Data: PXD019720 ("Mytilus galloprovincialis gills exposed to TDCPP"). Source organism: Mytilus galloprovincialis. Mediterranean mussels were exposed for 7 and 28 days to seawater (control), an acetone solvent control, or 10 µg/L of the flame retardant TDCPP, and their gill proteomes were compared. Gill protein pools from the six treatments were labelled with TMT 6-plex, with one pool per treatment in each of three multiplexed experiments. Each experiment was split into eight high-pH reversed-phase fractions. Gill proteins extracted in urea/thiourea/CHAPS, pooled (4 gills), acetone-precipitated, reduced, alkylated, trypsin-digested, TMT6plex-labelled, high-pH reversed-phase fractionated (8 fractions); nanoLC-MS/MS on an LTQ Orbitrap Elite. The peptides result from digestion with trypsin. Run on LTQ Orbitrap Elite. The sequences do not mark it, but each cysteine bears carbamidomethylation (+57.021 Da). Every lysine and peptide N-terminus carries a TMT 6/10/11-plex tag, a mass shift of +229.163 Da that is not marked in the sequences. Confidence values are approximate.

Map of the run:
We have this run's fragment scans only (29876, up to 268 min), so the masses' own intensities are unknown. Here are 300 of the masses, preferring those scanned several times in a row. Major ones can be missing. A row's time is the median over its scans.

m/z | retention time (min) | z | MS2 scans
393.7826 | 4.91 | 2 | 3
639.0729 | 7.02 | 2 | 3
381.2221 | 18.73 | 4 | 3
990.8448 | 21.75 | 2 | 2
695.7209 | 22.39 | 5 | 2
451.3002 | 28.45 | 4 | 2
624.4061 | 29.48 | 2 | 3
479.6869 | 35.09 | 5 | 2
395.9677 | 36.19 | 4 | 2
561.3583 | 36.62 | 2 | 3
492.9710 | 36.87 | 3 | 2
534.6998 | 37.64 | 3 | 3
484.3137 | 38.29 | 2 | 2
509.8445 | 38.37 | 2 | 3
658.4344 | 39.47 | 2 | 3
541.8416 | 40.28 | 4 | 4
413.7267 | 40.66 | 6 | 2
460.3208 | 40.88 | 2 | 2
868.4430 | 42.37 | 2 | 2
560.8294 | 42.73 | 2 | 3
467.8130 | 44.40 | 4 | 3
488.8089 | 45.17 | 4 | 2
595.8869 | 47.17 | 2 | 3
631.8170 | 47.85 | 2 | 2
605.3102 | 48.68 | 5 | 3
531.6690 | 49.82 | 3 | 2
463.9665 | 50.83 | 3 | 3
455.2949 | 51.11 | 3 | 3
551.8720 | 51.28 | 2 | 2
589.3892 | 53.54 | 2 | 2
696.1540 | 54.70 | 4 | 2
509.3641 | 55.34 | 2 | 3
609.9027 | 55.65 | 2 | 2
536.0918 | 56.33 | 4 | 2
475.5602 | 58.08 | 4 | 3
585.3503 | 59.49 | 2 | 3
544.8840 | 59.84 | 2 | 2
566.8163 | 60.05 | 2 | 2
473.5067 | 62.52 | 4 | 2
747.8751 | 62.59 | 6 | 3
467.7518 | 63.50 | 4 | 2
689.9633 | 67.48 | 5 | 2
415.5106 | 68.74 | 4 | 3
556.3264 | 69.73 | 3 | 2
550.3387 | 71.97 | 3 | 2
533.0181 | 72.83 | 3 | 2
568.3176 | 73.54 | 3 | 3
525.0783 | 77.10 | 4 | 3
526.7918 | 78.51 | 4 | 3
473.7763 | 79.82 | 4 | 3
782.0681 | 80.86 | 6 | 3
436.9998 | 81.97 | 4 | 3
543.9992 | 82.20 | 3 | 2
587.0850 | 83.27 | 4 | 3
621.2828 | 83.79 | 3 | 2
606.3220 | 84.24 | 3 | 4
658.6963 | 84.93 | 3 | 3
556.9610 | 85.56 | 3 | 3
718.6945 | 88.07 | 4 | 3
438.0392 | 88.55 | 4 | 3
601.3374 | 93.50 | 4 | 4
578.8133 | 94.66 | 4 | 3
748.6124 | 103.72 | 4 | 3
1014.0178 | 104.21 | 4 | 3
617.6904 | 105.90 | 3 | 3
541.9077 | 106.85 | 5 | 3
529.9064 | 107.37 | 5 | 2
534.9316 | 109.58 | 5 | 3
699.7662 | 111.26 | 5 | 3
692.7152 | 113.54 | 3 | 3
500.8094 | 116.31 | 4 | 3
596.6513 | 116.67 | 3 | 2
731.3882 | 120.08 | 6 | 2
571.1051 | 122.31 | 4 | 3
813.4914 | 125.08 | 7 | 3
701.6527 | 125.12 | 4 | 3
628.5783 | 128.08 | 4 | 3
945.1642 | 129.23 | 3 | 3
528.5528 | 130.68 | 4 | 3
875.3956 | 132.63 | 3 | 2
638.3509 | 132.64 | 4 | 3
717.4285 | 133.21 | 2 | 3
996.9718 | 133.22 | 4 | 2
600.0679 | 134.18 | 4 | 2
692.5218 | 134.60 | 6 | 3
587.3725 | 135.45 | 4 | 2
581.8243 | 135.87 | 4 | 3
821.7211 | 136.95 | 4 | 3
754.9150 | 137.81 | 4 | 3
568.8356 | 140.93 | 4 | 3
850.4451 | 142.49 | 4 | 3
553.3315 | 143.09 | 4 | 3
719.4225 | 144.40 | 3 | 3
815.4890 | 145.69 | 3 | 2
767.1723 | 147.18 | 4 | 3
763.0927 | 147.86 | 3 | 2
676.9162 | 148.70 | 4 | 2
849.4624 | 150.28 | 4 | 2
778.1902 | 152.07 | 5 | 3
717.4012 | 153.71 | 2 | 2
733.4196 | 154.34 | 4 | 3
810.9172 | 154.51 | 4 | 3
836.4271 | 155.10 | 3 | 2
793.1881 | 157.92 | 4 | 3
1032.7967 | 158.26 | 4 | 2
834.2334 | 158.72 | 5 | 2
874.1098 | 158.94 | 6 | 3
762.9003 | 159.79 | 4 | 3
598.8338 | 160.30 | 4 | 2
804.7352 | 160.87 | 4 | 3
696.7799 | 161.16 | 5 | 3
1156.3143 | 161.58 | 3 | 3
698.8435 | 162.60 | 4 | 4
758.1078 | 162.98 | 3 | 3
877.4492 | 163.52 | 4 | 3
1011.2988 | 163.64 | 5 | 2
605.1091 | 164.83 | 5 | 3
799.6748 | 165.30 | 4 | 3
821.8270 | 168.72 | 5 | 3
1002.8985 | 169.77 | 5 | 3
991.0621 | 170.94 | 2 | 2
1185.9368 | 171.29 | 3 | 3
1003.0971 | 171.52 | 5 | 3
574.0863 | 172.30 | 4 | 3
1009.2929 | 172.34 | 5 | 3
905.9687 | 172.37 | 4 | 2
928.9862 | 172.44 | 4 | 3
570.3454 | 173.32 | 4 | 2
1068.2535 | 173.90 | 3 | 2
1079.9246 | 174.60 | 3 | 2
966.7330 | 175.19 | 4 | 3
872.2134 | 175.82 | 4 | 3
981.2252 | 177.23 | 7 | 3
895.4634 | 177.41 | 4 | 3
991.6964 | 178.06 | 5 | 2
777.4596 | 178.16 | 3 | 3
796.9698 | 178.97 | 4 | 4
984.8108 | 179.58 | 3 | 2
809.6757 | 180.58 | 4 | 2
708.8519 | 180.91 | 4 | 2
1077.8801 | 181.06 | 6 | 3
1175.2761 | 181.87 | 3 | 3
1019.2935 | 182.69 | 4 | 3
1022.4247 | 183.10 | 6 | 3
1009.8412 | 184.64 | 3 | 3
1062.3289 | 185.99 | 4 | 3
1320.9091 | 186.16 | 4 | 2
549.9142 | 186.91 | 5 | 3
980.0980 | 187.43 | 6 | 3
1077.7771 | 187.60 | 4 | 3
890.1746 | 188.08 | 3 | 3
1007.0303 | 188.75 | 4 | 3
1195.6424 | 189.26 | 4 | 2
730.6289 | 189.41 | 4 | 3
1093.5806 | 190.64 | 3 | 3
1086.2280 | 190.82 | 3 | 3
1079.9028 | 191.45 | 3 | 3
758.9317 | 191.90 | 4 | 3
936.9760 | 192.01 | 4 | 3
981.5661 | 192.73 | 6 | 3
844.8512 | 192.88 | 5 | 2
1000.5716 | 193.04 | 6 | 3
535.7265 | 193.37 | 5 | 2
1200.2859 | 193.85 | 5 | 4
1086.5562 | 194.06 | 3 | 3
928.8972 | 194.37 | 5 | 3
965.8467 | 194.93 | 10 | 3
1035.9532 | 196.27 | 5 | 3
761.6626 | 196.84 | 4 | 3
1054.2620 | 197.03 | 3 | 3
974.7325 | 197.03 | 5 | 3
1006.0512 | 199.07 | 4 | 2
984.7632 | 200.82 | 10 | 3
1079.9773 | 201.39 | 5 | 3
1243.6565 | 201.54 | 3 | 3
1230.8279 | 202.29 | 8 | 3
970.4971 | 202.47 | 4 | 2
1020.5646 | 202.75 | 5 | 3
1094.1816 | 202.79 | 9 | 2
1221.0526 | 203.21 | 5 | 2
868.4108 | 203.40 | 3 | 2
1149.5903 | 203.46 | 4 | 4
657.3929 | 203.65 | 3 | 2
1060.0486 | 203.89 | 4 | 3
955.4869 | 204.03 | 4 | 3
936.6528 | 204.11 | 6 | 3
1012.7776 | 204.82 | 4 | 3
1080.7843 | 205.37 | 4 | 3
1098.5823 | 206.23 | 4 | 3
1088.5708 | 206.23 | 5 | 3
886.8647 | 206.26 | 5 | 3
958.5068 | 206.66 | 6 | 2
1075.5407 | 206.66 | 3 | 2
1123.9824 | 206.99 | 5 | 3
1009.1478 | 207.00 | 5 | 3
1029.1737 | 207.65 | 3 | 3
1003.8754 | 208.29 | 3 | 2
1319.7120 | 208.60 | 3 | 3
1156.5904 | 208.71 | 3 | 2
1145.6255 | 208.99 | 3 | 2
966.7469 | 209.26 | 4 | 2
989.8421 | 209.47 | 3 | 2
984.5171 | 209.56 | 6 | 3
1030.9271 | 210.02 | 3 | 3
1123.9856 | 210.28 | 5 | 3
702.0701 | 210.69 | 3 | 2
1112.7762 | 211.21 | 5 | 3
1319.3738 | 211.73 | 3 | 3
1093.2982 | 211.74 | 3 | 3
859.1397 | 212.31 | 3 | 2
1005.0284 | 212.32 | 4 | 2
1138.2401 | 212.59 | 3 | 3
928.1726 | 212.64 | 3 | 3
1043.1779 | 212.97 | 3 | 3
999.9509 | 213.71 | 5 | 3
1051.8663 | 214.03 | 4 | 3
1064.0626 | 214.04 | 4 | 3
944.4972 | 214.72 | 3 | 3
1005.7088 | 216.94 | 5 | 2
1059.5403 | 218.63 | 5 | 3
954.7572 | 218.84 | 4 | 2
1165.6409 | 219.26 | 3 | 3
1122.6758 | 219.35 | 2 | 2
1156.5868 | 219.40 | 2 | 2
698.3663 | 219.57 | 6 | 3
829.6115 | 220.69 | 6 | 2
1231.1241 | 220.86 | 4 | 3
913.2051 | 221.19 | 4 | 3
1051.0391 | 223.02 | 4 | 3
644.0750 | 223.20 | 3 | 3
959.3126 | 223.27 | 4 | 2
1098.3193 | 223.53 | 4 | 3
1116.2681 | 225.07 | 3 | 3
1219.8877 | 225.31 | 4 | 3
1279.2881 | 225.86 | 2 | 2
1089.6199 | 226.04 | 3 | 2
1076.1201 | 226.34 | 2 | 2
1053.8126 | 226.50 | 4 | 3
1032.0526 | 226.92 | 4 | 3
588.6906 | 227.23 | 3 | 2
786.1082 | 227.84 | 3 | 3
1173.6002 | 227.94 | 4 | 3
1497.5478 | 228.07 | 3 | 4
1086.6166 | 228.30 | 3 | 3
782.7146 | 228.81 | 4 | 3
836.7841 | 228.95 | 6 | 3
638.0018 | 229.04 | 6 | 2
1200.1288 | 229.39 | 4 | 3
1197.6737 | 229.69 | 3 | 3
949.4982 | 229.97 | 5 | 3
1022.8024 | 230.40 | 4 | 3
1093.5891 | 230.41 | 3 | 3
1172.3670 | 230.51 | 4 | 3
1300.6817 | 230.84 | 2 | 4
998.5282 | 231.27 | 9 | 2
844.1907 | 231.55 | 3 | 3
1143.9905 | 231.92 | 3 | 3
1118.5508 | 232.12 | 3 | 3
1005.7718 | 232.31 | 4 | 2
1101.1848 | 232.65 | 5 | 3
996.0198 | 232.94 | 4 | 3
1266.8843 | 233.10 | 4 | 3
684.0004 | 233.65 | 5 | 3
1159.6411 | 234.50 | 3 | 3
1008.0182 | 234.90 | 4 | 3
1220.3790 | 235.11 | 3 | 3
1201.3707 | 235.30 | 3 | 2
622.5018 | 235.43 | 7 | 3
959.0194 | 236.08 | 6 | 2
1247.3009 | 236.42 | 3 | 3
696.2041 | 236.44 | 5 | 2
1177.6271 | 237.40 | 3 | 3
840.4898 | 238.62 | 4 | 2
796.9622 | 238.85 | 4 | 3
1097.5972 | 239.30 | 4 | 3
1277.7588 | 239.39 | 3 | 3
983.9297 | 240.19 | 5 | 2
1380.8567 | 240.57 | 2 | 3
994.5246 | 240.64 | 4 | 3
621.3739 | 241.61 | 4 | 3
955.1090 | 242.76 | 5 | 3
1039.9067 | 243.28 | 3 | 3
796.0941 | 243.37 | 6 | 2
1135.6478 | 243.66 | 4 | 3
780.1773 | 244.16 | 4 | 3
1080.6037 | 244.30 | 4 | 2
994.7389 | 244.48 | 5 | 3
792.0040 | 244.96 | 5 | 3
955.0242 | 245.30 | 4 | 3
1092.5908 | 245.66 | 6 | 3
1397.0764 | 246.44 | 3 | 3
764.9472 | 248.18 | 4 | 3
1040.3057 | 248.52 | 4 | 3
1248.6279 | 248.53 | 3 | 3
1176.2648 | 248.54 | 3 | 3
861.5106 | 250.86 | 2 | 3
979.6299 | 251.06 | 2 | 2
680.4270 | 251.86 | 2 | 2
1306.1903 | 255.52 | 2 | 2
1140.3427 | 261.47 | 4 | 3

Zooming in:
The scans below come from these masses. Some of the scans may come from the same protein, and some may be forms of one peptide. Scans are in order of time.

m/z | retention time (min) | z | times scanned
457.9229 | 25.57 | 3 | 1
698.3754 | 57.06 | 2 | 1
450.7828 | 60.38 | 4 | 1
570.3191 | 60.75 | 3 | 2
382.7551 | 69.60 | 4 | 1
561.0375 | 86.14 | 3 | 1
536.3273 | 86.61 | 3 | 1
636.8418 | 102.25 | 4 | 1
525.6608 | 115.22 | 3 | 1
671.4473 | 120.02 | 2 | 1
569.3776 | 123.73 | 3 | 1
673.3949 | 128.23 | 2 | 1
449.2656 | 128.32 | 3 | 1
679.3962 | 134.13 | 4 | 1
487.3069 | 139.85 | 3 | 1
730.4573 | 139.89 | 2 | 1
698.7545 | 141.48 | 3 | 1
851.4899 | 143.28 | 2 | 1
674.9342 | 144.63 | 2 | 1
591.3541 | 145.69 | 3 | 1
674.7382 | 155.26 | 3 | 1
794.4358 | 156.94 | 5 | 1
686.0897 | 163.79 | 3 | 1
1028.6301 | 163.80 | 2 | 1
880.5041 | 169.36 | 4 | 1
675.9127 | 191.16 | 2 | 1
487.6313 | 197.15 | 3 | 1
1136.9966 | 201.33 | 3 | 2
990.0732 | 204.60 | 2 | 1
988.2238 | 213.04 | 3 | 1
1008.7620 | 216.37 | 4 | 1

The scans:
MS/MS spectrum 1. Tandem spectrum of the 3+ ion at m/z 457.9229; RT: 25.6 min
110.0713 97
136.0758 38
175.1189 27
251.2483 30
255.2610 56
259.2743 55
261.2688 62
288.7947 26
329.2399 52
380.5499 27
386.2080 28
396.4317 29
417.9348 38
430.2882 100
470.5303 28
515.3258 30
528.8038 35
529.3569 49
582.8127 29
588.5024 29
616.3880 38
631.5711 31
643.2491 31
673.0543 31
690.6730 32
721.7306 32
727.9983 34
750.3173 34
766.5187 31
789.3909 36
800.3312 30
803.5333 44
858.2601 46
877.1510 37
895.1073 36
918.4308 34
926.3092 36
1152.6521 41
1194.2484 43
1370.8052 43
Fragment ions: y1 = 175.1189; b1 = 329.2399; b2 = 430.2882; b3 = 529.3569; b4 = 616.3880; Imm-H = 110.0713
ID: VTVSSQQHTR
Reliability: 95%
Protein: Deleted in lung and esophageal cancer protein 1 (MGAL_10B017190, A0A8B6CZ47)

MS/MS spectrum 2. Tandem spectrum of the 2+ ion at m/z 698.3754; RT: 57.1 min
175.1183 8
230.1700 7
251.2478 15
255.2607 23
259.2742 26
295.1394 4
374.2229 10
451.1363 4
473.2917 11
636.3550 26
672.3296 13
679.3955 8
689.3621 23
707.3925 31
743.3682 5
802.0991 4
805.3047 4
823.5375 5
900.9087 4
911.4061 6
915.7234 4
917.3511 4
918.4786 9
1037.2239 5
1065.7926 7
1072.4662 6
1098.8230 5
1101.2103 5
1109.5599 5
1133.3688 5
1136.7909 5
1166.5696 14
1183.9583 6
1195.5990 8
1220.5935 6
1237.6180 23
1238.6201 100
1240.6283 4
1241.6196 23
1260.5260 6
Fragment ions: y1 = 175.1183; y7 = 689.3621; y11 = 1109.5599; b2 = 374.2229; b3 = 473.2917; b4 = 636.3550; b5 = 707.3925; b8 = 918.4786; y7-NH3 = 672.3296; y8-NH3 = 743.3682; a5 = 679.3955; cleaved tag = 230.1700
ID: GSVYAPGGTTTR
Reliability: 99%
Protein: IF rod domain-containing protein (MGAL_10B045472, A0A8B6FYZ0)

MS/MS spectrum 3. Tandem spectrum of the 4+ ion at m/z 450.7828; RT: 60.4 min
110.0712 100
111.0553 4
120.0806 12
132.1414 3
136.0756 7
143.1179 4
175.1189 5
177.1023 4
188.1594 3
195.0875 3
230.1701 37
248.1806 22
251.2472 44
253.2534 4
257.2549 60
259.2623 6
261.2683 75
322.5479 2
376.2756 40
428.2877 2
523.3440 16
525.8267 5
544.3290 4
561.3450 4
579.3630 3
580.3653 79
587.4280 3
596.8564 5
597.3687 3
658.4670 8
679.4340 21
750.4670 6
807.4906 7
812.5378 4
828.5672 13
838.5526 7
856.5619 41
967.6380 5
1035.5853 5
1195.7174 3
Fragment ions: y1 = 376.2756; y2 = 523.3440; y3 = 580.3653; y4 = 679.4340; y5 = 750.4670; y6 = 807.4906; b1 = 587.4280; b2 = 658.4670; b4 = 856.5619; b6++ = 525.8267; b7++ = 561.3450; b4-H2O = 838.5526; a4 = 828.5672; int HG = 195.0875; Imm-H = 110.0712; Imm-F = 120.0806; cleaved tag = 230.1701
ID: KAPTHGAVGFK
Reliability: 99%
Protein: 26S proteasome regulatory subunit RPN3 (MGAL_10B088474, A0A8B6GHX0)

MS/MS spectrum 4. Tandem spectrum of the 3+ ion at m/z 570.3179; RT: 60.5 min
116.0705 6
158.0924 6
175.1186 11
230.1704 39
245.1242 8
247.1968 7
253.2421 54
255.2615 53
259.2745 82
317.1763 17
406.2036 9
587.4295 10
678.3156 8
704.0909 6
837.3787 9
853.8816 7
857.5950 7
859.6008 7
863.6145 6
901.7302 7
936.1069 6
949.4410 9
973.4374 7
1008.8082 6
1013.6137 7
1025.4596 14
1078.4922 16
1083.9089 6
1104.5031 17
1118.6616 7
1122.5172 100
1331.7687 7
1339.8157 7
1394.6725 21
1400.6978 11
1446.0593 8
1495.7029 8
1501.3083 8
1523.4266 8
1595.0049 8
Fragment ions: y1 = 175.1186; y4 = 406.2036; y8 = 837.3787; y10 = 1025.4596; y11 = 1122.5172; b1 = 587.4295; y1-NH3 = 158.0924; y2-NH3 = 245.1242; y11-H2O = 1104.5031; b6-NH3 = 1013.6137; cleaved tag = 230.1704
ID: KPSTGTSWGSSR
Reliability: 90%
Protein: Non-homologous end-joining factor 1 (MGAL_10B068225, A0A8B6CY54)

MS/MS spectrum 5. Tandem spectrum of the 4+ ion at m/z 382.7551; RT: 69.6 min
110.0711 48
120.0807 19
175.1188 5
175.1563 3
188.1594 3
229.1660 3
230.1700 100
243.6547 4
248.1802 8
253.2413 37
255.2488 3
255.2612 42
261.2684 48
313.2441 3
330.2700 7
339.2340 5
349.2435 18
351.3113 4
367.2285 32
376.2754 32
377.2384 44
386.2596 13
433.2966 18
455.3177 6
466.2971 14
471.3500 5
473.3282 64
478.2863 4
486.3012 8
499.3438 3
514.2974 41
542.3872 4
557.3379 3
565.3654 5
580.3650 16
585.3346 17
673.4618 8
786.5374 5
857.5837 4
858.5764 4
Fragment ions: y1 = 376.2754; y2 = 473.3282; b1 = 377.2384; b2 = 514.2974; b3 = 585.3346; y2-H2O = 455.3177; y5-NH3++ = 499.3438; a1 = 349.2435; a2 = 486.3012; a3 = 557.3379; int LK = 471.3500; int ALK = 542.3872; Imm-H = 110.0711; Imm-F = 120.0807; cleaved tag = 230.1700
ID: FHALKPK
Reliability: 85%
Alternatives: another sequence or form (15%)
Protein: EH domain-containing protein 1 (MGAL_10B084534, A0A8B6D865)

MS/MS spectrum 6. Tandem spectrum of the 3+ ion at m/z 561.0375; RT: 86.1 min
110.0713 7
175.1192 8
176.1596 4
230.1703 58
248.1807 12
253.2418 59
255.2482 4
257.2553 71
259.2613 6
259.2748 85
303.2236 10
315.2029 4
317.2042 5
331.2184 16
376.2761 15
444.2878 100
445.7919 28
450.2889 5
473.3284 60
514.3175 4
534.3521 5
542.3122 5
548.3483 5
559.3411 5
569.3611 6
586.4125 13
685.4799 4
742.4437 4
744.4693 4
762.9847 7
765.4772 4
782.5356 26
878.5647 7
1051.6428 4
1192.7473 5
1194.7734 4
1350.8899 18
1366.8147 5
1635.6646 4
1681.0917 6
Fragment ions: y1 = 376.2761; y2 = 473.3284; y3 = 586.4125; y4 = 685.4799; y5 = 782.5356; y8 = 1350.8899; b1 = 331.2184; b3 = 542.3122; b4++ = 450.2889; b6++ = 548.3483; a1 = 303.2236; a3 = 514.3175; prec = 1681.0917; int PNK = 569.3611; int PNKPV = 765.4772; int PNKPVL = 878.5647; cleaved tag = 230.1703
ID: TPNKPVLPK
Reliability: 99%
Protein: DNA-repair protein XRCC4 (MGAL_10B091545, A0A8B6EY82)

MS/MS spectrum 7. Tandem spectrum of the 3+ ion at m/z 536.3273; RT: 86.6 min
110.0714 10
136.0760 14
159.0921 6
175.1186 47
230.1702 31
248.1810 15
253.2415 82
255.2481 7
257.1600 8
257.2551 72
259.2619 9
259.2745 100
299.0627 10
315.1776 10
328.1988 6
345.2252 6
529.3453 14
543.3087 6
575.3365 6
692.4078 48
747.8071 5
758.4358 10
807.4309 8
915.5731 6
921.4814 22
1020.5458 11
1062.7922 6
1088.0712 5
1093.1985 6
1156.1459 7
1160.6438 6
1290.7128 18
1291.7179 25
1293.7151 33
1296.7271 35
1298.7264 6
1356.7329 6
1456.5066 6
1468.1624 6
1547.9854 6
Fragment ions: y1 = 175.1186; y3 = 345.2252; y5 = 529.3453; y6 = 692.4078; y7 = 807.4309; y8 = 921.4814; y9 = 1020.5458; b4 = 915.5731; b6++ = 575.3365; y2-NH3 = 257.1600; y3-NH3 = 328.1988; Imm-Y = 136.0760; cleaved tag = 230.1702
ID: KVNDYALAVR
Reliability: 99%
Protein: Cytochrome c oxidase subunit 5A, mitochondrial (MGAL_10B070597, A0A8B6C1B9)

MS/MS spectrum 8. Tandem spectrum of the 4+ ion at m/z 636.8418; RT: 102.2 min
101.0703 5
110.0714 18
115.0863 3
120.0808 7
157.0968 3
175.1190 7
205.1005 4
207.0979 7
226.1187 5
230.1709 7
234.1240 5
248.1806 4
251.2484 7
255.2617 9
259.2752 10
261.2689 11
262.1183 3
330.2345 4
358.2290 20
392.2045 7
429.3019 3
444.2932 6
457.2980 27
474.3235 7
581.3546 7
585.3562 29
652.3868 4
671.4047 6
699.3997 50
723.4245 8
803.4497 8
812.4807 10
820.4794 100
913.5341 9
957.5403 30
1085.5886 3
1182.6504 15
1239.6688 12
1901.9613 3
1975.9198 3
Fragment ions: y1 = 175.1190; y4 = 444.2932; y5 = 581.3546; y6 = 652.3868; y7 = 723.4245; y8 = 820.4794; y9 = 957.5403; y10 = 1085.5886; y11 = 1182.6504; y12 = 1239.6688; b1 = 358.2290; b2 = 457.2980; b3 = 585.3562; b4 = 699.3997; b5 = 812.4807; b6 = 913.5341; y8-NH3 = 803.4497; a1 = 330.2345; a2 = 429.3019; a4 = 671.4047; int GV = 157.0968; int PQ = 226.1187; int NF-CO = 234.1240; int NF = 262.1183; Imm-Q = 101.0703; Imm-H = 110.0714; Imm-F = 120.0808; cleaved tag = 230.1709
ID: QVQNITMNFGPQHPAAHGVLR
Reliability: 99%
Protein: Complex I-49kD (MGAL_10B067506, A0A8B6F6I0)

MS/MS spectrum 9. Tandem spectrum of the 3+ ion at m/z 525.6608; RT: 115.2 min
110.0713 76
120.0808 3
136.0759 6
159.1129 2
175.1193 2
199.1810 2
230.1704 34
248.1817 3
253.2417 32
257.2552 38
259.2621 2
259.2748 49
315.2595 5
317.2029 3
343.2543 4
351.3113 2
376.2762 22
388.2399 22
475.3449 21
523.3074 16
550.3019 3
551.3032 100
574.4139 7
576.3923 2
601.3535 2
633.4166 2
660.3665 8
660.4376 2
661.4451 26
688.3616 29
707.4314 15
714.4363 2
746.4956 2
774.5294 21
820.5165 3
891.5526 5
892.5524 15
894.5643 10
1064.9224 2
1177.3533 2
Fragment ions: y1 = 376.2762; y2 = 475.3449; y3 = 574.4139; y4 = 661.4451; y5 = 774.5294; b1 = 317.2029; b2 = 388.2399; b3 = 551.3032; b4 = 688.3616; a3 = 523.3074; a4 = 660.3665; Imm-H = 110.0713; Imm-Y = 136.0759; cleaved tag = 230.1704
ID: SAYHLLSVVK
Reliability: 99%
Protein: Dolichyl-diphosphooligosaccharide--protein glycosyltransferase subunit 2 (MGAL_10B046486, A0A8B6DX16)

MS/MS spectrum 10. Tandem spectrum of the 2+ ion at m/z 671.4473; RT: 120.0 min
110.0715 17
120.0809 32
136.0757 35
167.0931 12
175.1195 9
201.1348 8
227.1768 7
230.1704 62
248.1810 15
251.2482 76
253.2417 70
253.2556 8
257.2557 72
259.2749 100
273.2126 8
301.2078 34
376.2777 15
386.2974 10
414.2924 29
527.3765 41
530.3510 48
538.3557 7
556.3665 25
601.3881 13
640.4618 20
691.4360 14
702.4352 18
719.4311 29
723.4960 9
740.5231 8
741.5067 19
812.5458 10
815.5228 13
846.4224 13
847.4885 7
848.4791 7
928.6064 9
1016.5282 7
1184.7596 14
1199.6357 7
Fragment ions: y1 = 376.2777; y3 = 530.3510; y4 = 601.3881; y5 = 702.4352; y6 = 815.5228; y7 = 928.6064; b1 = 301.2078; b2 = 414.2924; b3 = 527.3765; b4 = 640.4618; b5 = 741.5067; b6 = 812.5458; b5-H2O = 723.4960; a1 = 273.2126; a2 = 386.2974; cleaved tag = 230.1704
ID: AIIITAPGK
Reliability: 99%
Protein: Enoyl-CoA hydratase domain-containing protein 3, mitochondrial (MGAL_10B073627, A0A8B6CLL0)

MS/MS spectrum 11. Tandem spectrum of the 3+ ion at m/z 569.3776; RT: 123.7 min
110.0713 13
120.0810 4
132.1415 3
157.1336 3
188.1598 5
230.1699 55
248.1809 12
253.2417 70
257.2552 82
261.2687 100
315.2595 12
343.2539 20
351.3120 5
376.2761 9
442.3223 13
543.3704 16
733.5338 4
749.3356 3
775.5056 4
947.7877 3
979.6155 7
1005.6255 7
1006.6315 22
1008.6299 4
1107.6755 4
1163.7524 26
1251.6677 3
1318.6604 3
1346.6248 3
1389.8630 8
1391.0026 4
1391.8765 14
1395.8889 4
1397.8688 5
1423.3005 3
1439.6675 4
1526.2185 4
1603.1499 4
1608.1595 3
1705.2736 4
Fragment ions: y1 = 376.2761; y2 = 733.5338; y6 = 1163.7524; b1 = 343.2539; b2 = 442.3223; b3 = 543.3704; a1 = 315.2595; Imm-F = 120.0810; cleaved tag = 230.1699
ID: LVTPFSVKK
Reliability: 98%
Protein: Dolichyl-diphosphooligosaccharide--protein glycosyltransferase subunit 1 (MGAL_10B066712, A0A8B6DCU4)

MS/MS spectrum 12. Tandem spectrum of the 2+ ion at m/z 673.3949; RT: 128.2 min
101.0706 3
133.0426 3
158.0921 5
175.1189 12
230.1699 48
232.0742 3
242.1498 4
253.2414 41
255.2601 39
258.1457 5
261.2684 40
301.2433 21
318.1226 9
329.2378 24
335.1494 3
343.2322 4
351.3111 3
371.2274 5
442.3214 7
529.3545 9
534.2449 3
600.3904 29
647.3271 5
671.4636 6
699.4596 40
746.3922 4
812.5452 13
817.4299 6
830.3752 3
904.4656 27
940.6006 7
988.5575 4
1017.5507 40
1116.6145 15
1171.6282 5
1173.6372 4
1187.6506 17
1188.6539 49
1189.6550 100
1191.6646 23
Fragment ions: y1 = 175.1189; y2 = 335.1494; y4 = 534.2449; y5 = 647.3271; y6 = 746.3922; y7 = 817.4299; y8 = 904.4656; y9 = 1017.5507; b1 = 329.2378; b2 = 442.3214; b3 = 529.3545; b4 = 600.3904; b5 = 699.4596; b6 = 812.5452; b7 = 940.6006; y1-NH3 = 158.0921; y2-NH3 = 318.1226; a1 = 301.2433; a5 = 671.4636; int SAV = 258.1457; int ISAV = 371.2274; Imm-Q = 101.0706; Imm-C(cam) = 133.0426; cleaved tag = 230.1699
ID: VISAVLQACR
Reliability: 99%
Protein: Cytochrome c oxidase subunit 5A, mitochondrial (MGAL_10B070597, A0A8B6C1B9)

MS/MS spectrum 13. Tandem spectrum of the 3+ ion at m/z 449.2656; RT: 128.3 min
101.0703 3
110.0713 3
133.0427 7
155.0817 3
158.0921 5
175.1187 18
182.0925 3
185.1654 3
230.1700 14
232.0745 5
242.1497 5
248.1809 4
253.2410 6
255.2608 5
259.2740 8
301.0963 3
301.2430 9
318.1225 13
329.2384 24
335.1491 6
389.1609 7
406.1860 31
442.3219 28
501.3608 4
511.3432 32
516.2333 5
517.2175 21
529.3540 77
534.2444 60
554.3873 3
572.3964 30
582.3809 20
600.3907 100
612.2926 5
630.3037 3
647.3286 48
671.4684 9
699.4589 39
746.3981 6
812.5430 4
Same neutral mass as scan 12, at another charge and at about the same time. Shared peaks include scan 12's b4, b5, b6, y1, y2, y4, y5 and y6.
Fragment ions: y1 = 175.1187; y2 = 335.1491; y3 = 406.1860; y4 = 534.2444; y5 = 647.3286; y6 = 746.3981; b1 = 329.2384; b2 = 442.3219; b3 = 529.3540; b4 = 600.3907; b5 = 699.4589; b6 = 812.5430; y1-NH3 = 158.0921; y2-NH3 = 318.1225; y3-NH3 = 389.1609; y4-H2O = 516.2333; y4-NH3 = 517.2175; y5-NH3 = 630.3037; b3-H2O = 511.3432; b4-H2O = 582.3809; a1 = 301.2430; a3 = 501.3608; a4 = 572.3964; a5 = 671.4684; int AC = 232.0745; int LQ = 242.1497; Imm-Q = 101.0703; Imm-C(cam) = 133.0427; cleaved tag = 230.1700
ID: VISAVLQACR
Reliability: 99%
Protein: Cytochrome c oxidase subunit 5A, mitochondrial (MGAL_10B070597, A0A8B6C1B9)

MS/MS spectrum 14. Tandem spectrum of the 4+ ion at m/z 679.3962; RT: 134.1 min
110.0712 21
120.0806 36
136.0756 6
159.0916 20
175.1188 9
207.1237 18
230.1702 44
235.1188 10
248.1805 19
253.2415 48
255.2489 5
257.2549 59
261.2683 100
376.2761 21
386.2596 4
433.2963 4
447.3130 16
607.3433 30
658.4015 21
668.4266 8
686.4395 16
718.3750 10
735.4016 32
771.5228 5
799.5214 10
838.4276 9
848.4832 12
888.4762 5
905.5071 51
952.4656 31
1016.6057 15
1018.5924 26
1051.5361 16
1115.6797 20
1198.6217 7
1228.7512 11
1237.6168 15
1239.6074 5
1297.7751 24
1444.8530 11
Fragment ions: y1 = 376.2761; y2 = 447.3130; y3 = 607.3433; y4 = 735.4016; y5 = 848.4832; y6 = 905.5071; y7 = 1018.5924; b5 = 1016.6057; b6 = 1115.6797; b8++ = 658.4015; y4-NH3 = 718.3750; y6-NH3 = 888.4762; b8-H2O = 1297.7751; b9-H2O = 1444.8530; int PH-CO = 207.1237; int PH = 235.1188; Imm-H = 110.0712; Imm-F = 120.0806; cleaved tag = 230.1702
ID: VKDTNVISFPHLGIQCAK
Reliability: 99%
Protein: RHD domain-containing protein (MGAL_10B092256A, A0A8B6BWC1)

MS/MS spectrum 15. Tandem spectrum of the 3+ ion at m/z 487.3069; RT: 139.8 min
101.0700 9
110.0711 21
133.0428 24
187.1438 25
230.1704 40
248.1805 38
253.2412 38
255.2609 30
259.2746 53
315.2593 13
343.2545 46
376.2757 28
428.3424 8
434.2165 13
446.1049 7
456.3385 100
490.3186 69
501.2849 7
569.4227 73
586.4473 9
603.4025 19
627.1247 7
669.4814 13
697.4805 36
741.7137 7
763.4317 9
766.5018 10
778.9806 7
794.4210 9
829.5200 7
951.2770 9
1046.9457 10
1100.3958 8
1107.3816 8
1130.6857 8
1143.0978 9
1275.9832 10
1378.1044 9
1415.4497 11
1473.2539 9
Fragment ions: y1 = 376.2757; y2 = 490.3186; y3 = 603.4025; y4 = 763.4317; b1 = 343.2545; b2 = 456.3385; b3 = 569.4227; b4 = 697.4805; a1 = 315.2593; a2 = 428.3424; a4 = 669.4814; Imm-Q = 101.0700; Imm-C(cam) = 133.0428; cleaved tag = 230.1704
ID: IILQCLNK
Reliability: 99%
Protein: Complex I-49kD (MGAL_10B067506, A0A8B6F6I0)

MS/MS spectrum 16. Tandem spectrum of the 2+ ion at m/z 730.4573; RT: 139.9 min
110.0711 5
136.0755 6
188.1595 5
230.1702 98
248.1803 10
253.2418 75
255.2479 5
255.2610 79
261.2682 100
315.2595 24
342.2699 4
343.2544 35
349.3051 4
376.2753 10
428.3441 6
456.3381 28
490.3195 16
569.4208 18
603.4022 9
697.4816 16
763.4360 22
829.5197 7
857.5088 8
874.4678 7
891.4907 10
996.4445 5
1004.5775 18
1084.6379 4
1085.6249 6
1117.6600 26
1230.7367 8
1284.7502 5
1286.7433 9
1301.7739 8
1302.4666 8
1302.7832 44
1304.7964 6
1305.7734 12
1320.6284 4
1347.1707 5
The same neutral mass as scan 15, in a different charge state and at about the same time. The peaks in common include that scan's b1, b2, b3, b4, y1, y2, y3 and y4.
Fragment ions: y1 = 376.2753; y2 = 490.3195; y3 = 603.4022; y4 = 763.4360; y5 = 891.4907; y6 = 1004.5775; y7 = 1117.6600; b1 = 343.2544; b2 = 456.3381; b3 = 569.4208; b4 = 697.4816; b5 = 857.5088; b7 = 1084.6379; y5-NH3 = 874.4678; a1 = 315.2595; a2 = 428.3441; a5 = 829.5197; cleaved tag = 230.1702
ID: IILQCLNK
Reliability: 99%
Protein: Complex I-49kD (MGAL_10B067506, A0A8B6F6I0)

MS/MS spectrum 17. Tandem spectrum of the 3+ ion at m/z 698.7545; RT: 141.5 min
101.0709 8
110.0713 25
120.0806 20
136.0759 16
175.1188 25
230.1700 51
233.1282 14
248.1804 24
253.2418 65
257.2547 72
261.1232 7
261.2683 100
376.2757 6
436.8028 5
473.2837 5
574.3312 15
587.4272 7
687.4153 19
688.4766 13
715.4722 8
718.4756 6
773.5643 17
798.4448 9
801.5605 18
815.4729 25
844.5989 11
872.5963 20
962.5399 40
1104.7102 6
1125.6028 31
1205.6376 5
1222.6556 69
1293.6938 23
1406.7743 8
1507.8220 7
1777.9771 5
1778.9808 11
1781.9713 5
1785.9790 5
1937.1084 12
Fragment ions: y1 = 175.1188; y4 = 473.2837; y5 = 574.3312; y6 = 687.4153; y7 = 815.4729; y8 = 962.5399; y9 = 1125.6028; y10 = 1222.6556; y11 = 1293.6938; y12 = 1406.7743; y13 = 1507.8220; b1 = 587.4272; b2 = 688.4766; b3 = 801.5605; b4 = 872.5963; b4++ = 436.8028; y7-NH3 = 798.4448; y10-NH3 = 1205.6376; a3 = 773.5643; a4 = 844.5989; int PY-CO = 233.1282; int PY = 261.1232; Imm-Q = 101.0709; Imm-F = 120.0806; Imm-Y = 136.0759; cleaved tag = 230.1700
ID: KTLAPYFQLTQAVR
Reliability: 99%
Protein: 26S proteasome regulatory subunit RPN3 (MGAL_10B088474, A0A8B6GHX0)

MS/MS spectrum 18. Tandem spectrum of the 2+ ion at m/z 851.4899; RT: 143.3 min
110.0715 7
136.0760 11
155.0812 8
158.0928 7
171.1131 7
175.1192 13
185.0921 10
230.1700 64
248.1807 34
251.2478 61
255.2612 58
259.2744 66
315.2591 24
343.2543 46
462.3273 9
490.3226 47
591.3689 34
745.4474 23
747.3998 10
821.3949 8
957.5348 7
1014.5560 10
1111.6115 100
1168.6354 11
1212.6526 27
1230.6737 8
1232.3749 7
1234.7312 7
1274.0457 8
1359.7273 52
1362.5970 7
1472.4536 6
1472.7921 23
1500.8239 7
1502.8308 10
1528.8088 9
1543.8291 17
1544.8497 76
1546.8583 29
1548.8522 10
Fragment ions: y1 = 175.1192; y7 = 747.3998; y9 = 957.5348; y10 = 1014.5560; y11 = 1111.6115; y12 = 1212.6526; y13 = 1359.7273; b1 = 343.2543; b2 = 490.3226; b3 = 591.3689; b5 = 745.4474; y1-NH3 = 158.0928; a1 = 315.2591; a2 = 462.3273; int PG = 155.0812; int SP = 185.0921; cleaved tag = 230.1700
ID: LFTPGPLSTSPTVR
Reliability: 99%
Protein: Alanine--glyoxylate aminotransferase (MGAL_10B063802, A0A8B6CXJ2)

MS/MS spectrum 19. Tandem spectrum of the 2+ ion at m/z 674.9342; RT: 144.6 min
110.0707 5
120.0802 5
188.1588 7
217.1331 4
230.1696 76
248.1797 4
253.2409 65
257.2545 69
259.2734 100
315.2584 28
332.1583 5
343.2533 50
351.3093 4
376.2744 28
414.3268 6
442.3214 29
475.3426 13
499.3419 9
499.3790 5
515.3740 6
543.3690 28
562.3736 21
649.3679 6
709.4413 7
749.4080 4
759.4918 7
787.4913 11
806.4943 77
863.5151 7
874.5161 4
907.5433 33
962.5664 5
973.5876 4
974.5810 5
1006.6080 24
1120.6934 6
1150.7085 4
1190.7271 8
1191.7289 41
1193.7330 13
Compared with scan 11, this peptide measures about 357.26 Da lighter. Shared peaks include scan 11's b1, b2, b3 and y1. Shifted by that mass: scan 11's y6 to 806.4943 (y5 here).
Fragment ions: y1 = 376.2744; y2 = 475.3426; y3 = 562.3736; y4 = 709.4413; y5 = 806.4943; y6 = 907.5433; y7 = 1006.6080; b1 = 343.2533; b2 = 442.3214; b3 = 543.3690; b5 = 787.4913; b6 = 874.5161; b7 = 973.5876; a1 = 315.2584; a2 = 414.3268; a3 = 515.3740; a5 = 759.4918; int PFS = 332.1583; Imm-F = 120.0802; cleaved tag = 230.1696
ID: LVTPFSVK
Reliability: 99%
Protein: Dolichyl-diphosphooligosaccharide--protein glycosyltransferase subunit 1 (MGAL_10B066712, A0A8B6DCU4)

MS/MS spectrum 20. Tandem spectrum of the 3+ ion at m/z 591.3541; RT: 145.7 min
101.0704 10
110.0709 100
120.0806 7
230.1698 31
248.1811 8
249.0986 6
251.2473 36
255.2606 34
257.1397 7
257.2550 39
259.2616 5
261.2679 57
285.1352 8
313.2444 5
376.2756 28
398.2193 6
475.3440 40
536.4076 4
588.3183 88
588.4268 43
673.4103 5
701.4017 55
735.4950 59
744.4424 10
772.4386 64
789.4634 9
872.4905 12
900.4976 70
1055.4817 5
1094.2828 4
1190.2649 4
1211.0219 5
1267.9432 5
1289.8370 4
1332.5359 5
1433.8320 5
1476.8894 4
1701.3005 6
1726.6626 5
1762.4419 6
Fragment ions: y1 = 376.2756; y2 = 475.3440; y3 = 588.4268; y4 = 735.4950; b4 = 588.3183; b5 = 701.4017; b6 = 772.4386; b7 = 900.4976; a5 = 673.4103; a6 = 744.4424; int HF-CO = 257.1397; int HF = 285.1352; int HFL = 398.2193; Imm-Q = 101.0704; Imm-H = 110.0709; Imm-F = 120.0806; cleaved tag = 230.1698
ID: GVSDLAQHFLVK
Reliability: 99%
Protein: T-complex protein 1 subunit gamma (MGAL_10B045518, A0A8B6E7D7)

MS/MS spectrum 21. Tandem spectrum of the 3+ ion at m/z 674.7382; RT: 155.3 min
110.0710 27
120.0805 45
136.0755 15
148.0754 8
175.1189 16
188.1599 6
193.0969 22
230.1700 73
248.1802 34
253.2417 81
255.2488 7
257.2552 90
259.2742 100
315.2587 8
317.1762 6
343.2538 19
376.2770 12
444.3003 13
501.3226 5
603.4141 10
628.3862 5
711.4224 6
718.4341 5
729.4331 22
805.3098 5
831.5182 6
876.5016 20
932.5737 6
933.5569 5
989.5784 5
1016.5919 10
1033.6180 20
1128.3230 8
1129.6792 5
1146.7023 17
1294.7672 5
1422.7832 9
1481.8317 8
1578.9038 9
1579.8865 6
Fragment ions: y1 = 175.1189; y3 = 603.4141; y4 = 718.4341; y5 = 831.5182; y6 = 932.5737; y7 = 1033.6180; y8 = 1146.7023; y12 = 1578.9038; b1 = 343.2538; b2 = 444.3003; b4 = 628.3862; b5 = 729.4331; b6 = 876.5016; b7 = 989.5784; y7-NH3 = 1016.5919; y8-NH3 = 1129.6792; b5-H2O = 711.4224; a1 = 315.2587; Imm-F = 120.0805; cleaved tag = 230.1700
ID: LTPSTFLTTIDKAR
Reliability: 99%
Protein: Dolichyl-diphosphooligosaccharide--protein glycosyltransferase subunit 2 (MGAL_10B046486, A0A8B6DX16)

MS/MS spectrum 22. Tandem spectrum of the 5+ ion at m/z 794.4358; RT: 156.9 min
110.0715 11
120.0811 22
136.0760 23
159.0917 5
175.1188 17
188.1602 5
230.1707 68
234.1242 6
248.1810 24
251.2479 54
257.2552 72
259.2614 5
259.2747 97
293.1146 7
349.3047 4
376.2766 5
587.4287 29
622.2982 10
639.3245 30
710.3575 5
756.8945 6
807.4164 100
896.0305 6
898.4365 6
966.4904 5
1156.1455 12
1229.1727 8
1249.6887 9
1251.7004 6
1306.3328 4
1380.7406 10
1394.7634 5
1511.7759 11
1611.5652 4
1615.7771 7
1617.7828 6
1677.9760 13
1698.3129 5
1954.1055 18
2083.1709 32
Fragment ions: y1 = 175.1188; y5 = 639.3245; y6 = 710.3575; y7 = 807.4164; y9 = 1251.7004; y10 = 1380.7406; y11 = 1511.7759; b1 = 587.4287; b9 = 1677.9760; b10++ = 896.0305; b11 = 1954.1055; b12 = 2083.1709; b15++ = 1229.1727; y5-NH3 = 622.2982; int YE = 293.1146; Imm-F = 120.0811; Imm-Y = 136.0760; cleaved tag = 230.1707
ID: KPFSAKDESLYEINFMESKPAPGFYR
Reliability: 90%
Protein: Dolichyl-diphosphooligosaccharide--protein glycosyltransferase subunit 2 (MGAL_10B046486, A0A8B6DX16)

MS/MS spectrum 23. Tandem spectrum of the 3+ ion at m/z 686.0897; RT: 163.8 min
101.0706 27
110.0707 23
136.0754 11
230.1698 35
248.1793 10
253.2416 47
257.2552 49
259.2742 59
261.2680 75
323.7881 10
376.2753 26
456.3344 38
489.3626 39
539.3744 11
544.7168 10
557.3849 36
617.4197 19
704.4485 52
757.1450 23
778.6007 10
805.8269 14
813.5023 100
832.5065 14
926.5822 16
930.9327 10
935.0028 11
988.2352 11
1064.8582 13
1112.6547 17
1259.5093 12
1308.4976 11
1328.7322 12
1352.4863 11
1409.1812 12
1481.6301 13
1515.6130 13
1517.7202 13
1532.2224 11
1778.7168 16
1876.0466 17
Fragment ions: y1 = 376.2753; y2 = 489.3626; y3 = 617.4197; y4 = 704.4485; y5 = 832.5065; b2 = 456.3344; b3 = 557.3849; b5 = 813.5023; b6 = 926.5822; y8-H2O = 1112.6547; b3-H2O = 539.3744; Imm-Q = 101.0706; cleaved tag = 230.1698
ID: LLTQQIQGLQSQLK
Reliability: 99%
Protein: Dolichyl-diphosphooligosaccharide--protein glycosyltransferase subunit 1 (MGAL_10B066712, A0A8B6DCU4)

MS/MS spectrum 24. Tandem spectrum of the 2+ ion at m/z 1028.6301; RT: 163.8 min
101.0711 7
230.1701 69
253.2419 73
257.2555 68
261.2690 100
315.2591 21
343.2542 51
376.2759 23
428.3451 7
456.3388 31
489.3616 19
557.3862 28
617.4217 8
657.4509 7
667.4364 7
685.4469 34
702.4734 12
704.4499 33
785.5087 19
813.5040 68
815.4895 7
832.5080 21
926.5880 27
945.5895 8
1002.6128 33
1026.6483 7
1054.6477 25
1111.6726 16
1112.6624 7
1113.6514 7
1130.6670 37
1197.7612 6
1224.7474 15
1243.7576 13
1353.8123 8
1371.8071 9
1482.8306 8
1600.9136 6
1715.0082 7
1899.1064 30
The same neutral mass as scan 23, in a different charge state and at about the same time. Shared peaks include scan 23's b3, b5, b6, y1, y2, y3, y4 and y5.
Fragment ions: y1 = 376.2759; y2 = 489.3616; y3 = 617.4217; y4 = 704.4499; y5 = 832.5080; y6 = 945.5895; y7 = 1002.6128; y8 = 1130.6670; y9 = 1243.7576; y10 = 1371.8071; y12 = 1600.9136; b1 = 343.2542; b2 = 456.3388; b3 = 557.3862; b4 = 685.4469; b5 = 813.5040; b6 = 926.5880; b7 = 1054.6477; b8 = 1111.6726; b9 = 1224.7474; y5-NH3 = 815.4895; y8-H2O = 1112.6624; y8-NH3 = 1113.6514; y10-H2O = 1353.8123; b4-H2O = 667.4364; a1 = 315.2591; a2 = 428.3451; a4 = 657.4509; a5 = 785.5087; a7 = 1026.6483; Imm-Q = 101.0711; cleaved tag = 230.1701
ID: LLTQQIQGLQSQLK
Reliability: 99%
Protein: Dolichyl-diphosphooligosaccharide--protein glycosyltransferase subunit 1 (MGAL_10B066712, A0A8B6DCU4)

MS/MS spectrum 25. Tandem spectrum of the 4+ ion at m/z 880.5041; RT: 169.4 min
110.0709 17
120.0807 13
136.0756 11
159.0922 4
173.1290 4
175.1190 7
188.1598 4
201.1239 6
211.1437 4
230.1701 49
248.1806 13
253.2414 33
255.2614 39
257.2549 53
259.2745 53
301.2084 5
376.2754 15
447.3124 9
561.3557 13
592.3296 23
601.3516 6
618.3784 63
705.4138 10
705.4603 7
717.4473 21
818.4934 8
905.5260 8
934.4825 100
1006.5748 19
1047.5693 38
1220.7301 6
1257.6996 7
Fragment ions: y1 = 376.2754; y2 = 447.3124; y3 = 561.3557; y4 = 618.3784; y5 = 717.4473; y6 = 818.4934; y7 = 905.5260; y8 = 1006.5748; b1 = 301.2084; b3 = 592.3296; b4 = 705.4138; b6 = 934.4825; b7 = 1047.5693; b9 = 1257.6996; y4-NH3 = 601.3516; int VT-CO = 173.1290; int VT = 201.1239; int IP = 211.1437; int PLHK = 705.4603; Imm-H = 110.0709; Imm-F = 120.0807; Imm-Y = 136.0756; cleaved tag = 230.1701
ID: AQYINDIPLHKPLYAAFVTSTVGNAK
Reliability: 99%
Protein: Xanthine dehydrogenase/oxidase (MGAL_10B071806, A0A8B6E8Z4)

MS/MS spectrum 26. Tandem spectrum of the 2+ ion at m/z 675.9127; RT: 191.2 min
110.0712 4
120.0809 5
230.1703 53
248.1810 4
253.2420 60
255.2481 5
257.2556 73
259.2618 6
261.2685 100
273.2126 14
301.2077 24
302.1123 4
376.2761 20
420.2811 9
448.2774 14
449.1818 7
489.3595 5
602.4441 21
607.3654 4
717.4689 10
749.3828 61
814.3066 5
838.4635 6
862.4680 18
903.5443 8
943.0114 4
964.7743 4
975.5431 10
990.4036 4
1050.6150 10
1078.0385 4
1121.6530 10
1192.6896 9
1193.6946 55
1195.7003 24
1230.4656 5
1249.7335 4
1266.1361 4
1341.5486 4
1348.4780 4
Fragment ions: y1 = 376.2761; y2 = 489.3595; y3 = 602.4441; y4 = 717.4689; y5 = 903.5443; y6 = 1050.6150; b1 = 301.2077; b2 = 448.2774; b4 = 749.3828; b5 = 862.4680; b6 = 975.5431; a1 = 273.2126; a2 = 420.2811; int FWD = 449.1818; Imm-F = 120.0809; cleaved tag = 230.1703
ID: AFWDLLK
Reliability: 99%
Protein: Formin-binding protein 1 (MGAL_10B045185, A0A8B6GB63)

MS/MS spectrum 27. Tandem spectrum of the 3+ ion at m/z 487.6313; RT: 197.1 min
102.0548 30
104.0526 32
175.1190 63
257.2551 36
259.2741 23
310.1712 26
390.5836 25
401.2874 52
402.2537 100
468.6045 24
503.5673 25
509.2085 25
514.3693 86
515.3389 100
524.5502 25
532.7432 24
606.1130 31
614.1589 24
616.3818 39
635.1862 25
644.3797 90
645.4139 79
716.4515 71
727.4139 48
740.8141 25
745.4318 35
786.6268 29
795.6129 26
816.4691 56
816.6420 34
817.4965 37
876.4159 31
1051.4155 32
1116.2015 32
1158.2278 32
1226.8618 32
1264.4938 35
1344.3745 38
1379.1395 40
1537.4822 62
Fragment ions: y1 = 175.1190; y3 = 401.2874; y4 = 514.3693; y5 = 645.4139; y6 = 716.4515; y7 = 817.4965; b2 = 402.2537; b3 = 515.3389; b4 = 644.3797; b5 = 745.4318; b6 = 816.4691; b5-H2O = 727.4139; Imm-E = 102.0548; Imm-M = 104.0526
ID: TALETAMLLLR
Reliability: 90%
Protein: T-complex protein 1 subunit gamma (MGAL_10B045518, A0A8B6E7D7)

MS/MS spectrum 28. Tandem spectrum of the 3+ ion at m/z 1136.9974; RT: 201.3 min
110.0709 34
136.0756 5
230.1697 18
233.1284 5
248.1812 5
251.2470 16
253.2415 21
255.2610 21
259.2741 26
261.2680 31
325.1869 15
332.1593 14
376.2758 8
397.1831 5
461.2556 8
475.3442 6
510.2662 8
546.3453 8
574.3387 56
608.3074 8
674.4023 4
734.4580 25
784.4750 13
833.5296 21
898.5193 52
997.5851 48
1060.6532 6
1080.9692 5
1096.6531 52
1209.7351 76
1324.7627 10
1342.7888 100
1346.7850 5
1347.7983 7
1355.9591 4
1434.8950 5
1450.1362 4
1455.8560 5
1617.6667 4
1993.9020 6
Fragment ions: y1 = 376.2758; y2 = 475.3442; y5 = 734.4580; y6 = 833.5296; y8 = 1060.6532; y11 = 1342.7888; y12 = 1455.8560; b3 = 461.2556; b4 = 574.3387; b6 = 784.4750; b7 = 898.5193; b8 = 997.5851; b9 = 1096.6531; b10 = 1209.7351; b11 = 1346.7850; y11-H2O = 1324.7627; a4 = 546.3453; int PLN = 325.1869; int PYA = 332.1593; int PGQN = 397.1831; int PGQNL = 510.2662; int PYAIY = 608.3074; Imm-H = 110.0709; Imm-Y = 136.0756; cleaved tag = 230.1697; b11 isotope = 1347.7983
ID: GSSIPLNVVLHPYAIYIPGQNLVGTTVK
Reliability: 99%
Protein: Deleted in lung and esophageal cancer protein 1 (MGAL_10B017190, A0A8B6CZ47)

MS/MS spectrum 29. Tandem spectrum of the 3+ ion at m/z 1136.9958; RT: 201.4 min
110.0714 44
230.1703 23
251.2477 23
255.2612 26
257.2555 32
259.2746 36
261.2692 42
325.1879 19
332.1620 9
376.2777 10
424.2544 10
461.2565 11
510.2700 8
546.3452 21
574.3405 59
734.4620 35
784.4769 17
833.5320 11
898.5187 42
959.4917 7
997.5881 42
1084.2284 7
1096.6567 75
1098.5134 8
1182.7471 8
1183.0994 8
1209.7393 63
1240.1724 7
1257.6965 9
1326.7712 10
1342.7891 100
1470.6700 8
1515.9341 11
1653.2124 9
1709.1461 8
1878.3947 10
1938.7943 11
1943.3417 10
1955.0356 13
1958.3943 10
Same precursor as scan 28 and at about the same time. The peaks in common include that scan's b7, b8, b9, b10, y1, y5, y6 and y11.
Fragment ions: y1 = 376.2777; y5 = 734.4620; y6 = 833.5320; y11 = 1342.7891; b3 = 461.2565; b4 = 574.3405; b6 = 784.4769; b7 = 898.5187; b8 = 997.5881; b9 = 1096.6567; b10 = 1209.7393; a4 = 546.3452; int PLN = 325.1879; int PYA = 332.1620; int PLNV = 424.2544; int PGQNL = 510.2700; Imm-H = 110.0714; cleaved tag = 230.1703
ID: GSSIPLNVVLHPYAIYIPGQNLVGTTVK
Reliability: 90%
Protein: Deleted in lung and esophageal cancer protein 1 (MGAL_10B017190, A0A8B6CZ47)

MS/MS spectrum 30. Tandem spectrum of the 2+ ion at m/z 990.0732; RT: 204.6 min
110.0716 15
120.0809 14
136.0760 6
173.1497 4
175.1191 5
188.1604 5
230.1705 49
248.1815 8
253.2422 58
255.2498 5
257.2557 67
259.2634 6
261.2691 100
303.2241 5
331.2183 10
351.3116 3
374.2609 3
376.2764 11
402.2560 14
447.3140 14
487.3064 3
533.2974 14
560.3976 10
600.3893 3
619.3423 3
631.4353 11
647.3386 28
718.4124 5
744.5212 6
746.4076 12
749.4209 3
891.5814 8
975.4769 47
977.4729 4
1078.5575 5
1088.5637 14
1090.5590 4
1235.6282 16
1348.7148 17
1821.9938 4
Fragment ions: y1 = 376.2764; y2 = 447.3140; y3 = 560.3976; y4 = 631.4353; y5 = 744.5212; y6 = 891.5814; b1 = 331.2183; b2 = 402.2560; b3 = 533.2974; b4 = 647.3386; b5 = 746.4076; b7 = 975.4769; b8 = 1088.5637; b9 = 1235.6282; b10 = 1348.7148; a1 = 303.2241; a2 = 374.2609; a4 = 619.3423; a5 = 718.4124; Imm-F = 120.0809; cleaved tag = 230.1705
ID: TAMNVNDIFLAIAK
Reliability: 99%
Protein: small monomeric GTPase (MGAL_10B040381, A0A8B6H9Y1)

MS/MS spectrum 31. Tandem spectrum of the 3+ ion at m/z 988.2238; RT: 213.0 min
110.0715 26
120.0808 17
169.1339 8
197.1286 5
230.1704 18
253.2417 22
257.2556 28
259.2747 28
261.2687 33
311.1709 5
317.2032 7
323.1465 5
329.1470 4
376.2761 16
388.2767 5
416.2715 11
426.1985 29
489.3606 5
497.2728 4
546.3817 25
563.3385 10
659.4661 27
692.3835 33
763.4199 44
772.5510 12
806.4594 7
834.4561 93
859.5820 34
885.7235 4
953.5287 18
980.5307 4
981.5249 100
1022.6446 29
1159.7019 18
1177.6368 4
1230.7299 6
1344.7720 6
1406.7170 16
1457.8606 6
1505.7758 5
Fragment ions: y1 = 376.2761; y2 = 489.3606; y3 = 546.3817; y4 = 659.4661; y5 = 772.5510; y6 = 859.5820; y7 = 1022.6446; y8 = 1159.7019; y9 = 1230.7299; y10 = 1344.7720; y11 = 1457.8606; b1 = 317.2032; b2 = 416.2715; b3 = 563.3385; b4 = 692.3835; b5 = 763.4199; b6 = 834.4561; b7 = 981.5249; b9 = 1177.6368; b11 = 1406.7170; b12 = 1505.7758; a2 = 388.2767; a6 = 806.4594; a7 = 953.5287; int PV-CO = 169.1339; int PV = 197.1286; int PVN = 311.1709; int NAH = 323.1465; int VND = 329.1470; int PVND = 426.1985; Imm-H = 110.0715; Imm-F = 120.0808; cleaved tag = 230.1704
ID: SVFEAAFPVNDVINAHYSILGLK
Reliability: 99%
Protein: Dolichyl-diphosphooligosaccharide--protein glycosyltransferase subunit 2 (MGAL_10B046486, A0A8B6DX16)

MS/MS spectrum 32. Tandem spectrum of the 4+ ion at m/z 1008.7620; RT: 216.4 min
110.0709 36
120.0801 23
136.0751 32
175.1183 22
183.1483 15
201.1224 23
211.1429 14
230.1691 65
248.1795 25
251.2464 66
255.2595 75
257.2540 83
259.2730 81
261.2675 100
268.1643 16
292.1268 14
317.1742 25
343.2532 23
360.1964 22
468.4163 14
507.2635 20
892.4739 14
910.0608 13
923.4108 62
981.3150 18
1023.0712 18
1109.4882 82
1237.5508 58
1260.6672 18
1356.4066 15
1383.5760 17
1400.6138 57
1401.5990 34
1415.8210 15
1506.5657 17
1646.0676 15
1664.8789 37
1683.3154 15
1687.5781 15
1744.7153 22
Fragment ions: y1 = 175.1183; y3 = 360.1964; y4 = 507.2635; y7 = 923.4108; y8 = 1109.4882; y9 = 1237.5508; y10 = 1400.6138; b1 = 343.2532; b14 = 1664.8789; b18++ = 1023.0712; y10-NH3 = 1383.5760; int PLG = 268.1643; Imm-H = 110.0709; Imm-F = 120.0801; Imm-Y = 136.0751; cleaved tag = 230.1691
ID: LHAAYVRPGGVAQDLPLGLMDDIYQWCQQFGQR
Reliability: 90%
Protein: Complex I-49kD (MGAL_10B067506, A0A8B6F6I0)

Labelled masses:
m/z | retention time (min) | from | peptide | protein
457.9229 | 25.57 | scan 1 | VTVSSQQHTR | Deleted in lung and esophageal cancer protein 1 (A0A8B6CZ47)
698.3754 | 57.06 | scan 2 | GSVYAPGGTTTR | IF rod domain-containing protein (A0A8B6FYZ0)
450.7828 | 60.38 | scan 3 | KAPTHGAVGFK | 26S proteasome regulatory subunit RPN3 (A0A8B6GHX0)
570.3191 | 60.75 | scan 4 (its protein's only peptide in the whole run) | KPSTGTSWGSSR | Non-homologous end-joining factor 1 (A0A8B6CY54) (rests on one peptide)
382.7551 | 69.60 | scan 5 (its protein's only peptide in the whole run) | FHALKPK | EH domain-containing protein 1 (A0A8B6D865) (rests on one peptide)
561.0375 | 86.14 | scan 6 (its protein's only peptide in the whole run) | TPNKPVLPK | DNA-repair protein XRCC4 (A0A8B6EY82) (rests on one peptide)
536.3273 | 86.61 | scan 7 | KVNDYALAVR | Cytochrome c oxidase subunit 5A, mitochondrial (A0A8B6C1B9)
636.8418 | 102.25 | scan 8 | QVQNITMNFGPQHPAAHGVLR | Complex I-49kD (A0A8B6F6I0)
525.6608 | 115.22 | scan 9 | SAYHLLSVVK | Dolichyl-diphosphooligosaccharide--protein glycosyltransferase subunit 2 (A0A8B6DX16)
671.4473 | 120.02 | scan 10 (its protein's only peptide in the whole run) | AIIITAPGK | Enoyl-CoA hydratase domain-containing protein 3, mitochondrial (A0A8B6CLL0) (rests on one peptide)
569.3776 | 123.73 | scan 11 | LVTPFSVKK | Dolichyl-diphosphooligosaccharide--protein glycosyltransferase subunit 1 (A0A8B6DCU4)
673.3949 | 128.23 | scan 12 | VISAVLQACR | Cytochrome c oxidase subunit 5A, mitochondrial (A0A8B6C1B9)
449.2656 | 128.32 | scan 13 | VISAVLQACR | Cytochrome c oxidase subunit 5A, mitochondrial (A0A8B6C1B9)
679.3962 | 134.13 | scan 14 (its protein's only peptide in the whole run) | VKDTNVISFPHLGIQCAK | RHD domain-containing protein (A0A8B6BWC1) (rests on one peptide)
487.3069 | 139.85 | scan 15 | IILQCLNK | Complex I-49kD (A0A8B6F6I0)
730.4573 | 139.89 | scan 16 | IILQCLNK | Complex I-49kD (A0A8B6F6I0)
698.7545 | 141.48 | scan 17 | KTLAPYFQLTQAVR | 26S proteasome regulatory subunit RPN3 (A0A8B6GHX0)
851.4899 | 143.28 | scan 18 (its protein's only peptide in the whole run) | LFTPGPLSTSPTVR | Alanine--glyoxylate aminotransferase (A0A8B6CXJ2) (rests on one peptide)
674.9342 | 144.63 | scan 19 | LVTPFSVK | Dolichyl-diphosphooligosaccharide--protein glycosyltransferase subunit 1 (A0A8B6DCU4)
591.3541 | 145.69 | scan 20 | GVSDLAQHFLVK | T-complex protein 1 subunit gamma (A0A8B6E7D7)
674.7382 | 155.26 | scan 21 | LTPSTFLTTIDKAR | Dolichyl-diphosphooligosaccharide--protein glycosyltransferase subunit 2 (A0A8B6DX16)
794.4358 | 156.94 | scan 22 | KPFSAKDESLYEINFMESKPAPGFYR | Dolichyl-diphosphooligosaccharide--protein glycosyltransferase subunit 2 (A0A8B6DX16)
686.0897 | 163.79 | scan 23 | LLTQQIQGLQSQLK | Dolichyl-diphosphooligosaccharide--protein glycosyltransferase subunit 1 (A0A8B6DCU4)
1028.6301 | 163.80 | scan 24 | LLTQQIQGLQSQLK | Dolichyl-diphosphooligosaccharide--protein glycosyltransferase subunit 1 (A0A8B6DCU4)
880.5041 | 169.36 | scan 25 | AQYINDIPLHKPLYAAFVTSTVGNAK | Xanthine dehydrogenase/oxidase (A0A8B6E8Z4)
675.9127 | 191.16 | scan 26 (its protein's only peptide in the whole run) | AFWDLLK | Formin-binding protein 1 (A0A8B6GB63) (rests on one peptide)
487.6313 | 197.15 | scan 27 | TALETAMLLLR | T-complex protein 1 subunit gamma (A0A8B6E7D7)
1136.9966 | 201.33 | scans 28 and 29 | GSSIPLNVVLHPYAIYIPGQNLVGTTVK | Deleted in lung and esophageal cancer protein 1 (A0A8B6CZ47)
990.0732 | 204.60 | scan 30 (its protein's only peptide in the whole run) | TAMNVNDIFLAIAK | small monomeric GTPase (A0A8B6H9Y1) (rests on one peptide)
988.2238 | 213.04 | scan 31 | SVFEAAFPVNDVINAHYSILGLK | Dolichyl-diphosphooligosaccharide--protein glycosyltransferase subunit 2 (A0A8B6DX16)
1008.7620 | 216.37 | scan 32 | LHAAYVRPGGVAQDLPLGLMDDIYQWCQQFGQR | Complex I-49kD (A0A8B6F6I0)

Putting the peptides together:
- Scans 1, 28 and 29: 2 peptides of Deleted in lung and esophageal cancer protein 1 (MGAL_10B017190, A0A8B6CZ47). These scans cover residues 175-184 and 706-733 of its 1718 residues.
- Scans 3 and 17: 2 peptides of 26S proteasome regulatory subunit RPN3 (MGAL_10B088474, A0A8B6GHX0). These scans cover residues 321-331 and 361-374 of its 540 residues.
- Scans 7, 12 and 13: 2 peptides of Cytochrome c oxidase subunit 5A, mitochondrial (MGAL_10B070597, A0A8B6C1B9). These scans cover residues 145-164 of its 218 residues.
- Scans 8, 15, 16 and 32: 3 peptides of Complex I-49kD (MGAL_10B067506, A0A8B6F6I0). These scans cover residues 82-102, 228-260 and 349-356 of its 469 residues.
- Scans 9, 21, 22 and 31: 4 peptides of Dolichyl-diphosphooligosaccharide--protein glycosyltransferase subunit 2 (MGAL_10B046486, A0A8B6DX16). These scans cover residues 20-33, 36-58, 247-256 and 319-344 of its 652 residues.
- Scans 11, 19, 23 and 24: 3 peptides of Dolichyl-diphosphooligosaccharide--protein glycosyltransferase subunit 1 (MGAL_10B066712, A0A8B6DCU4). These scans cover residues 79-87 and 221-234 of its 303 residues.
- Scans 20 and 27: 2 peptides of T-complex protein 1 subunit gamma (MGAL_10B045518, A0A8B6E7D7). These scans cover residues 285-296 and 498-508 of its 540 residues.